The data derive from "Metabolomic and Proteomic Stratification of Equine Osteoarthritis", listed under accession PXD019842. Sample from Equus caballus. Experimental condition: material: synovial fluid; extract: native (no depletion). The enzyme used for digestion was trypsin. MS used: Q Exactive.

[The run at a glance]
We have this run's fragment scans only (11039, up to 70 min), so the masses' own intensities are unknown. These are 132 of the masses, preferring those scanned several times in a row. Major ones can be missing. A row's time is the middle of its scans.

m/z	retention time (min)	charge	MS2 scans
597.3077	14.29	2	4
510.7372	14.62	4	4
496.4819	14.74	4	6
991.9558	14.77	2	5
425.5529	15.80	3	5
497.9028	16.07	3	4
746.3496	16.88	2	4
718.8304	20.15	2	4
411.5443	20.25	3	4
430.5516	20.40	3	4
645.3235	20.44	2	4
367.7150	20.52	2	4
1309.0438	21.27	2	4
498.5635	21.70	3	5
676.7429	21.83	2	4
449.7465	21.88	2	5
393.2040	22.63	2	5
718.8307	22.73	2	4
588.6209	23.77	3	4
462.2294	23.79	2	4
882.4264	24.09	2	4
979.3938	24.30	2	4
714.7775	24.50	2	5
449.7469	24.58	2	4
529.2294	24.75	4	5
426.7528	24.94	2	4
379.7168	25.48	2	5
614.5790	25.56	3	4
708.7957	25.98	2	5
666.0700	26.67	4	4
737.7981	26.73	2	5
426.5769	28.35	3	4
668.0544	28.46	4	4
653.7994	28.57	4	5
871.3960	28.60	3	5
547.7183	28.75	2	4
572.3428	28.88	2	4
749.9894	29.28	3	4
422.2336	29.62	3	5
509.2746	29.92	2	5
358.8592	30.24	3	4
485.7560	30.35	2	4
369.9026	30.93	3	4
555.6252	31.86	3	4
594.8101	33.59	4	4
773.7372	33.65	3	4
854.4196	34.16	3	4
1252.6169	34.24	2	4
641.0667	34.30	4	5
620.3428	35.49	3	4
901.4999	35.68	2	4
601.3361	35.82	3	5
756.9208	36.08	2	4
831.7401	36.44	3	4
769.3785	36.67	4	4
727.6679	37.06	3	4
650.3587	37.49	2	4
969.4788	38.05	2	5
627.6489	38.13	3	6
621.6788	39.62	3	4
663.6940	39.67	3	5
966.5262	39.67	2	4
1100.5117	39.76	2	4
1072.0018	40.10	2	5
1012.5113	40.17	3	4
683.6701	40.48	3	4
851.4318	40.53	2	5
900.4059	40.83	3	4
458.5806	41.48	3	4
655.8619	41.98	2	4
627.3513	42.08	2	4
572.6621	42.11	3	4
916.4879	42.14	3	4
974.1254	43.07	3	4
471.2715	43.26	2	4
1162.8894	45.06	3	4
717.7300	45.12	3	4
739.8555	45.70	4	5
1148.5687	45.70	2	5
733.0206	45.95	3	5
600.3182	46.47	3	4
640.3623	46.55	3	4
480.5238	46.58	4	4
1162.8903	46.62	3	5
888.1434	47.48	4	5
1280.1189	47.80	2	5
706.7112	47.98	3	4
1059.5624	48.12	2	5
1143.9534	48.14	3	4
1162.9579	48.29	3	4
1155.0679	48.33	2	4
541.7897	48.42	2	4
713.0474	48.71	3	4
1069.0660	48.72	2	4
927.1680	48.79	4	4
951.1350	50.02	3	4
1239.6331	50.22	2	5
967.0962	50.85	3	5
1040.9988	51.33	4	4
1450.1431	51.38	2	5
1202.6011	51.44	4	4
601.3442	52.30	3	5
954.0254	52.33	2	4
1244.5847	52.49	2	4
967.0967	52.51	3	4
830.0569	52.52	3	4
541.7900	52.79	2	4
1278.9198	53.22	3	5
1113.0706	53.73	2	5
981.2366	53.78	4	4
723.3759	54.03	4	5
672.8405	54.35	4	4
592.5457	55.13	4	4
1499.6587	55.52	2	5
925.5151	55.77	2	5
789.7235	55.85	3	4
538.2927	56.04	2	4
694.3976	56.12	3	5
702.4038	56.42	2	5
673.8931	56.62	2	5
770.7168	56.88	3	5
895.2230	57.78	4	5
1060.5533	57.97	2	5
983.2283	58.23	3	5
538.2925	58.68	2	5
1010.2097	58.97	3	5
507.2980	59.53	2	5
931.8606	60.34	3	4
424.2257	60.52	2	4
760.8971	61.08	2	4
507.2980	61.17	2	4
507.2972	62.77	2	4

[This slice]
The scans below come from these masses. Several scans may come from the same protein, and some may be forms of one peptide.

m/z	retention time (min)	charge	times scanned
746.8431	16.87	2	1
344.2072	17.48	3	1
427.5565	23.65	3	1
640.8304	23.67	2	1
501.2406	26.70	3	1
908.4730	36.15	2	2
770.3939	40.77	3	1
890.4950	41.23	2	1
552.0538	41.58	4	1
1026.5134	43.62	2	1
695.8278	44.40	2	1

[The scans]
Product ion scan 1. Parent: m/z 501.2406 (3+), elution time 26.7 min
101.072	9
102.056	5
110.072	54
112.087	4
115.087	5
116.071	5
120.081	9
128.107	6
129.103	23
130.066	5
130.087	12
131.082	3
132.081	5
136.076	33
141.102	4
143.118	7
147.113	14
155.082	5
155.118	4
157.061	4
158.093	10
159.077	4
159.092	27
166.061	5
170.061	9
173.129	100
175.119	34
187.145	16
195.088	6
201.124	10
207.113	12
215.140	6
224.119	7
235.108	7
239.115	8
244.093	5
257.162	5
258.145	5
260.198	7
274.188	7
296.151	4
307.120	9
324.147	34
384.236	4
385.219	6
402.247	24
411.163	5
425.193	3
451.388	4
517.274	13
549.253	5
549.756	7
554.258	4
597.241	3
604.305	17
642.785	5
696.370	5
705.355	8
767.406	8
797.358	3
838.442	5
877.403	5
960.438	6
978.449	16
Proposed sequence: SLWHTGDTSDQVR (secure, 99%)
Protein: Thrombospondin-4 (THBS4, F7E0P3)
Fragment matches: 173.129 = a2, 110.072 = imm. H, 175.119 = y1, 324.147 = int. WH, 159.092 = imm. W, 402.247 = y3, 604.305 = y5, 978.449 = y9, 517.274 = y4, 201.124 = b2, 158.093 = y1-NH3, 101.072 = imm. Q, 705.355 = y6, 239.115 = int. HT, 274.188 = y2, 960.438 = y9-H2O, 385.219 = y3-NH3, 257.162 = y2-NH3, 411.163 = int. HTGD, 877.403 = y8, 642.785 = y11-NH3++, 244.093 = int. DQ, 549.253 = y10-H2O++, 112.087 = imm. R-NH3, 159.077 = int. TG, 384.236 = y3-H2O, 296.151 = int. WH-CO, 425.193 = int. WHT, 131.082 = int. TG-CO, 797.358 = b7

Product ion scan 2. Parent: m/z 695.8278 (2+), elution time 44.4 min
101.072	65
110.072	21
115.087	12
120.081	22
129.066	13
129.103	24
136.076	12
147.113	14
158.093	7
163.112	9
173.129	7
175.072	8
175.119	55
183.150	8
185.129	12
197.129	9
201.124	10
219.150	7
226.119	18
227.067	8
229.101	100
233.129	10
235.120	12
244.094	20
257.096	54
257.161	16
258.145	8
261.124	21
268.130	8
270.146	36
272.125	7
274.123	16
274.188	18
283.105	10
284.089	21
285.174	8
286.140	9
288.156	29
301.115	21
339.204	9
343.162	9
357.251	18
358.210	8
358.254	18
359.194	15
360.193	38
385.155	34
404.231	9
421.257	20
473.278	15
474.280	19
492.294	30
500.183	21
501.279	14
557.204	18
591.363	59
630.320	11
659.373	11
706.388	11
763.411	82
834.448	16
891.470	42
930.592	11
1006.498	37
Proposed sequence: C(cam)LQ(-nh3)DGAGDVAFVR (favoured, 75%); something else (outside chance, 25%)
Protein: Transferrin (TF, F6PKE1), if the peptide is right
Fragment matches: 763.411 = y7, 591.363 = y5, 175.119 = y1, 891.470 = y9, 1006.498 = y10, 385.155 = b3, 492.294 = y4, 120.081 = imm. F, 500.183 = b4, 301.115 = int. DGAG, 284.089 = int. Q(-nh3)DG, 244.094 = int. DGA, 421.257 = y3, 474.280 = y4-H2O, 557.204 = b5, 274.188 = y2, 257.161 = y2-NH3, 834.448 = y8, 274.123 = b2, 706.388 = y6, 404.231 = y3-NH3, 286.140 = int. DVA, 343.162 = int. AGDV, 272.125 = int. GDV, 158.093 = y1-NH3

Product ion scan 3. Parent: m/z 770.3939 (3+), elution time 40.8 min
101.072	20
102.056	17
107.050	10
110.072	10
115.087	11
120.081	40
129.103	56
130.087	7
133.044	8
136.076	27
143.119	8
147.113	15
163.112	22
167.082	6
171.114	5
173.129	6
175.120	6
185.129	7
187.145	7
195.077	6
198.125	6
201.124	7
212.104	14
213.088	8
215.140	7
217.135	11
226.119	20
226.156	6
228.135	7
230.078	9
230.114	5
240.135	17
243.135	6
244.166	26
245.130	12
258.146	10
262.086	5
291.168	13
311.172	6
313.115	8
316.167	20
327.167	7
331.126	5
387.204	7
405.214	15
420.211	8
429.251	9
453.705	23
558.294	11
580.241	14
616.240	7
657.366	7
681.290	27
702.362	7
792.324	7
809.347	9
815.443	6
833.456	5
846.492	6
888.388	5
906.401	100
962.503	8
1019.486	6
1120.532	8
Proposed sequence: EKFPFALEVQTLPQTC(cam)EGSK (secure, 99%)
Protein: Alpha-2-macroglobulin (A2M, F6RI47)
Fragment matches: 906.401 = y8, 129.103 = y1-H2O, 120.081 = imm. F, 681.290 = y6, 453.705 = y8++, 101.072 = imm. Q, 316.167 = b5-H2O++, 226.119 = int. PQ, 102.056 = a1, 240.135 = b2-H2O, 405.214 = b3, 147.113 = y1, 212.104 = int. QT-H2O, 580.241 = y5, 291.168 = y3, 245.130 = int. FP, 558.294 = int. PFALE, 217.135 = int. FP-CO, 258.146 = b2, 429.251 = int. PFAL, 809.347 = y7, 1120.532 = y10, 420.211 = y4, 962.503 = b8, 133.044 = imm. C(cam), 387.204 = b3-H2O, 130.087 = y1-NH3, 792.324 = y7-NH3, 657.366 = int. PFALEV, 215.140 = int. TL, 185.129 = int. AL, 702.362 = b6-H2O, 616.240 = int. PQTC(cam)E, 187.145 = int. TL-CO, 327.167 = int. PQT, 228.135 = int. VQ, 815.443 = b7-H2O, 1019.486 = y9, 198.125 = int. PQ-CO, 243.135 = int. LE, 230.114 = int. QT, 262.086 = int. TC(cam), 888.388 = y8-H2O, 833.456 = b7

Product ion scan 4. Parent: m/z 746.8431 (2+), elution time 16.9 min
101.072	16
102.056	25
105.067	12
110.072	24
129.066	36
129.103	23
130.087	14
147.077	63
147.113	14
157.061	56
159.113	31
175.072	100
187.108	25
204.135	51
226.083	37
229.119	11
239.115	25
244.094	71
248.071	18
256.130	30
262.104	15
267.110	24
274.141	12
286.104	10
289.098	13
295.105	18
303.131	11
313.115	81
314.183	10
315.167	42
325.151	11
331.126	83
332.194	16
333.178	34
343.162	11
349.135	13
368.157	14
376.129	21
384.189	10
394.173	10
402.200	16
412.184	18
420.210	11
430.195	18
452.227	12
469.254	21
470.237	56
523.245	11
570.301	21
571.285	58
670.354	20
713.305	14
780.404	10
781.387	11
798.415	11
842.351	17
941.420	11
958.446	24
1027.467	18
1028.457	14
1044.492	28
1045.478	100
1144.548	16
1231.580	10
Proposed sequence: not identified
Seems to contain ions of: SSSSVSC(cam)QVTHQGK/2 at m/z 746.35, with 147.113 = y1, 175.072 = b2, 204.135 = y2, 262.104 = b3, 332.194 = y3, 349.135 = b4, 469.254 = y4, 570.301 = y5, 1044.492 = y9

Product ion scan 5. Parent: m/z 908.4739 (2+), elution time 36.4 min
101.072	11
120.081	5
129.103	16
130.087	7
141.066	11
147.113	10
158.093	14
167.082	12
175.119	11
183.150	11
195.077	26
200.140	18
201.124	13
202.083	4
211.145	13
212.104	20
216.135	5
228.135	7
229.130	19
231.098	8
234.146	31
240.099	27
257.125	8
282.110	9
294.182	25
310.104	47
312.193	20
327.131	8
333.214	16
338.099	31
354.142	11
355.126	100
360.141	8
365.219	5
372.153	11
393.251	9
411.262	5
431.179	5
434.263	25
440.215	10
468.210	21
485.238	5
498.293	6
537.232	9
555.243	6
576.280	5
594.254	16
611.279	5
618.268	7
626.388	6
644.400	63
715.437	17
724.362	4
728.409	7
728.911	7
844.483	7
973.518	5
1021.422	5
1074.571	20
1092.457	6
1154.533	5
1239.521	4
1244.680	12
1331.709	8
Proposed sequence: no reliable match

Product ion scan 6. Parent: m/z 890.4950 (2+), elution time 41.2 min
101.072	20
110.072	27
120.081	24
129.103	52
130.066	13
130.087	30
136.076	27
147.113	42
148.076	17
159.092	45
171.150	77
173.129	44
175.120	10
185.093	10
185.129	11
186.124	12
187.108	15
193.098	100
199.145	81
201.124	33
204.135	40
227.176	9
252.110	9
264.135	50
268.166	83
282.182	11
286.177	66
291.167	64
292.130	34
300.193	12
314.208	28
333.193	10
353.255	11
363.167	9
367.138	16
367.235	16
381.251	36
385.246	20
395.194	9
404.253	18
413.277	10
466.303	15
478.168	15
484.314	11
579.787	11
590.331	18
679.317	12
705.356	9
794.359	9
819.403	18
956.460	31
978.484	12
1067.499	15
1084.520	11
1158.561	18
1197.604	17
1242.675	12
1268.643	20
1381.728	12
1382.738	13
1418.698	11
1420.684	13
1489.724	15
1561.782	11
Proposed sequence: VVSILAIQHNDWLSGK (favoured, 75%); something else (outside chance, 25%)
Fragment matches: 268.166 = b3-H2O, 199.145 = b2, 171.150 = a2, 286.177 = b3, 291.167 = y3, 129.103 = y1-H2O, 159.092 = imm. W, 173.129 = int. SI-CO, 147.113 = y1, 204.135 = y2, 381.251 = b4-H2O, 201.124 = int. SI, 956.460 = y8, 130.087 = y1-NH3, 314.208 = int. SIL, 110.072 = imm. H, 101.072 = imm. Q, 385.246 = int. SILA, 1268.643 = y11, 590.331 = y5, 404.253 = y4, 819.403 = y7, 1197.604 = y10, 367.138 = int. HND, 187.108 = y2-NH3, 1067.499 = y9-NH3, 1382.738 = y12 M+1, 1381.728 = y12, 300.193 = int. VSI, 186.124 = y2-H2O, 282.182 = int. VSI-H2O, 185.129 = int. LA, 1084.520 = y9, 413.277 = int. VSIL, 227.176 = int. IL, 705.356 = y6, 252.110 = int. HN

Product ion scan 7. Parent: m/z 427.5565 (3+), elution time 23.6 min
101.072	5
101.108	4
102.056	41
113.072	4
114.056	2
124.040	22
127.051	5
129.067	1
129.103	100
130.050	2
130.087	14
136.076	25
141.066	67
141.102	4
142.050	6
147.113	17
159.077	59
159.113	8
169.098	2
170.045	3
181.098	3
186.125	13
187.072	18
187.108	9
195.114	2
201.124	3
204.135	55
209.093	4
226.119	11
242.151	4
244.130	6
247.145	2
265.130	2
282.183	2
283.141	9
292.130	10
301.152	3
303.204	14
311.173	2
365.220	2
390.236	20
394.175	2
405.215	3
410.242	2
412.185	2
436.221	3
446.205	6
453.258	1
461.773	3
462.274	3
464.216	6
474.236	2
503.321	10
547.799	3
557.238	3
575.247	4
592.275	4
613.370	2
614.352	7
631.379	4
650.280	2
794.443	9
Proposed sequence: GEGDKYQLSVGK (secure, 99%)
Protein: Fibrinogen beta chain (FGB, F6PH38)
Fragment matches: 129.103 = y1-H2O, 159.077 = a2, 204.135 = y2, 102.056 = imm. E, 136.076 = imm. Y, 390.236 = y4, 187.072 = b2, 147.113 = y1, 130.087 = y1-NH3, 303.204 = y3, 186.125 = y2-H2O, 292.130 = int. YQ, 503.321 = y5, 794.443 = y7, 187.108 = y2-NH3, 614.352 = y6-NH3, 244.130 = int. DK, 464.216 = int. GDKY, 101.072 = imm. Q, 631.379 = y6, 101.108 = imm. K, 242.151 = int. QL, 547.799 = y10++, 301.152 = int. GDK, 462.274 = y8++ M+1, 405.215 = int. YQL, 201.124 = int. LS, 461.773 = y8++, 650.280 = b6, 613.370 = y6-H2O, 453.258 = y8-NH3++

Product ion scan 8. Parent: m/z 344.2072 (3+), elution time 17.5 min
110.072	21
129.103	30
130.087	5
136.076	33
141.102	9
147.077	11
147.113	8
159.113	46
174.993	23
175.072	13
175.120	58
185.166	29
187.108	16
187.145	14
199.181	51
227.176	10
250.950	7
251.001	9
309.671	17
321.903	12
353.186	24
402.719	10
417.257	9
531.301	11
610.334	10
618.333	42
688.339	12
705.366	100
Proposed sequence: ILVSGGGK(cam)SR (outside chance, 35%); something else (favoured, 65%)
Protein: alanine transaminase (GPT2, A0A9L0SGH0), if the peptide is right
Fragment matches: 705.366 = y7, 175.120 = y1, 199.181 = a2, 159.113 = int. VS-CO, 618.333 = y6, 353.186 = y7++, 309.671 = y6++, 187.108 = int. VS, 688.339 = y7-NH3, 227.176 = b2, 402.719 = y8++

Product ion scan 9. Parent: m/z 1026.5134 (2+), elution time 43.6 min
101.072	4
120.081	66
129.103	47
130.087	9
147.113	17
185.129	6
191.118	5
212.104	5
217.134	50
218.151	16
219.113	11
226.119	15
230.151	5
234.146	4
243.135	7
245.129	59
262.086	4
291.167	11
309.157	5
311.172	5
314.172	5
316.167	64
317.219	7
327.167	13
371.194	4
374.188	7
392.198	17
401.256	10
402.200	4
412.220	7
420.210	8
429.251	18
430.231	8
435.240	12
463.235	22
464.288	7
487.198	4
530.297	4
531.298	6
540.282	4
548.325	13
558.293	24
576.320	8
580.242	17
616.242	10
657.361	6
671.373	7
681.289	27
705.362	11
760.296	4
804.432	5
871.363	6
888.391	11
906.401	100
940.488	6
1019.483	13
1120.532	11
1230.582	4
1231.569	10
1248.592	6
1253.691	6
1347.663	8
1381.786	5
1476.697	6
Compared with scan 3, the neutral mass is about 257.15 Da lighter. Recurring here: that scan's y1, y3, y4, y5, y6, y8, y9 and y10. Moved by the same mass: that scan's b7 to 576.320 (b5 here), b8 to 705.362 (b6 here).
Proposed sequence: FPFALEVQTLPQTC(cam)EGSK (secure, 99%)
Protein: Alpha-2-macroglobulin (A2M, F6RI47)
Fragment matches: 906.401 = y8, 120.081 = imm. F, 316.167 = int. PFA, 245.129 = b2, 217.134 = a2, 129.103 = y1-H2O, 681.289 = y6, 463.235 = b4, 429.251 = int. PFAL, 580.242 = y5, 147.113 = y1, 392.198 = b3, 226.119 = int. PQ, 327.167 = int. PQT, 548.325 = a5, 1019.483 = y9, 435.240 = a4, 291.167 = y3, 705.362 = b6, 1120.532 = y10, 219.113 = int. FA, 888.391 = y8-H2O, 616.242 = int. PQTC(cam)E, 1231.569 = y11-NH3, 130.087 = y1-NH3, 420.210 = y4, 576.320 = b5, 1347.663 = y12, 243.135 = int. LE, 374.188 = b3-H2O, 185.129 = int. AL, 1248.592 = y11, 657.361 = int. PFALEV, 1476.697 = y13, 314.172 = int. ALE, 191.118 = int. FA-CO, 309.157 = int. PQT-H2O, 804.432 = b7, 487.198 = int. PQTC(cam), 262.086 = int. TC(cam), 402.200 = y4-H2O, 1230.582 = y11-H2O, 234.146 = y2, 101.072 = imm. Q
Probably mixed in: ATKEQLKTVLGNFSAFVAK/2 at m/z 1026.58, with 218.151 = y2, 317.219 = y3, 430.231 = b4, 464.288 = y4, 558.293 = b5, 671.373 = b6, 940.488 = y9, 1253.691 = y12, 1381.786 = y13

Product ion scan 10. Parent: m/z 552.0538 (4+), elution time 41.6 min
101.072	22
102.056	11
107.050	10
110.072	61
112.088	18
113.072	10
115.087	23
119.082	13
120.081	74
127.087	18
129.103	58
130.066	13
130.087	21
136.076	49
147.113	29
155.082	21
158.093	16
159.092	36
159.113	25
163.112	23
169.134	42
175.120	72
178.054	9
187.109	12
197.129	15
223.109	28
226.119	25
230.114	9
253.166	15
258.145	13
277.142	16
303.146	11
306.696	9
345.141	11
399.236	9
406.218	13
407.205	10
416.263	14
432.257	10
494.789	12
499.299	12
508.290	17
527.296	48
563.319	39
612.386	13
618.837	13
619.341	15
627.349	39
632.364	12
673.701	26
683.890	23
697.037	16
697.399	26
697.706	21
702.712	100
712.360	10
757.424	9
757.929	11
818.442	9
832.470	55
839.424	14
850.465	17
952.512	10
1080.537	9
Proposed sequence: VSYRWFLQHRPQVGYIR (secure, 99%)
Protein: Thrombospondin-4 (THBS4, F7E0P3)
Fragment matches: 702.712 = y16+++, 120.081 = imm. F, 175.120 = y1, 110.072 = imm. H, 832.470 = y7, 136.076 = imm. Y, 627.349 = y10++, 563.319 = y9++, 159.092 = imm. W, 673.701 = y15+++, 159.113 = a2, 226.119 = int. PQ, 683.890 = y11++, 101.072 = imm. Q, 112.088 = imm. R-NH3, 508.290 = y4, 850.465 = y13++, 158.093 = y1-NH3, 619.341 = y14+++, 839.424 = b6, 618.837 = y10-NH3++, 494.789 = y8++, 187.109 = b2, 757.929 = y12++ M+1, 952.512 = b7, 407.205 = int. SYR, 757.424 = y12++

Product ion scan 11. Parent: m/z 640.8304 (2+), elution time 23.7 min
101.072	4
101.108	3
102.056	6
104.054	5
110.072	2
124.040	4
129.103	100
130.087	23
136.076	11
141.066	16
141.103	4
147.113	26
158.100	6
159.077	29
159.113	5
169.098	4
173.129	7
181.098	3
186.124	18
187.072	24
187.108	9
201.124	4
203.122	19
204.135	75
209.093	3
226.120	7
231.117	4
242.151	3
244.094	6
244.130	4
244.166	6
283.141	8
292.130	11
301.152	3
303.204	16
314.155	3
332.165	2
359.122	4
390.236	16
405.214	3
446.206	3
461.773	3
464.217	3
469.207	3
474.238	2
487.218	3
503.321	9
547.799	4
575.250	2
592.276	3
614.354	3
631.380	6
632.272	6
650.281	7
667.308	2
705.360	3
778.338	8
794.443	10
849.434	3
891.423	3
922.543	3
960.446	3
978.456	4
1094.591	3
The same neutral mass as scan 7, in a different charge state and at about the same time. Recurring here: that scan's y2, y3, y4, y5, y6, y7, y8++ and y10++.
Proposed sequence: GEGDKYQLSVGK (secure, 99%)
Protein: Fibrinogen beta chain (FGB, F6PH38)
Fragment matches: 129.103 = y1-H2O, 204.135 = y2, 159.077 = a2, 147.113 = y1, 187.072 = b2, 130.087 = y1-NH3, 186.124 = y2-H2O, 390.236 = y4, 303.204 = y3, 136.076 = imm. Y, 292.130 = int. YQ, 794.443 = y7, 187.108 = y2-NH3, 503.321 = y5, 778.338 = b7, 650.281 = b6, 173.129 = int. LS-CO, 632.272 = b6-H2O, 102.056 = imm. E, 631.380 = y6, 244.094 = b3, 201.124 = int. LS, 547.799 = y10++, 244.130 = int. DK, 978.456 = b9, 101.072 = imm. Q, 359.122 = b4, 464.217 = int. GDKY, 101.108 = imm. K, 891.423 = b8, 405.214 = int. YQL, 301.152 = int. GDK, 614.354 = y6-NH3, 242.151 = int. QL, 922.543 = y8, 461.773 = y8++, 1094.591 = y10, 469.207 = b5-H2O, 487.218 = b5, 960.446 = b9-H2O

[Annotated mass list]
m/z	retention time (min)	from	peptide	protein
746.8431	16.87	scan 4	not assigned	-
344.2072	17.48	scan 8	ILVSGGGK(cam)SR (only a guess)	GPT2, if the peptide is right
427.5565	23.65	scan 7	GEGDKYQLSVGK	FGB
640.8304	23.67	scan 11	GEGDKYQLSVGK	FGB
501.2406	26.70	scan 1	SLWHTGDTSDQVR	THBS4
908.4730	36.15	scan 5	not assigned	-
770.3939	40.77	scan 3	EKFPFALEVQTLPQTC(cam)EGSK	A2M
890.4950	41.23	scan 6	VVSILAIQHNDWLSGK (uncertain)	-
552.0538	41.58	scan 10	VSYRWFLQHRPQVGYIR	THBS4
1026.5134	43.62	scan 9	FPFALEVQTLPQTC(cam)EGSK	A2M
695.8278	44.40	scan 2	C(cam)LQ(-nh3)DGAGDVAFVR (uncertain)	Transferrin (F6PKE1), if the peptide is right

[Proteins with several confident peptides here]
- Scans 1 and 10: 2 peptides of Thrombospondin-4 (THBS4, F7E0P3). These scans cover residues 852-864 and 879-895 of its 961 residues.
- Scans 3 and 9: 2 peptides of Alpha-2-macroglobulin (A2M, F6RI47). These scans cover residues 1339-1358 of its 1476 residues.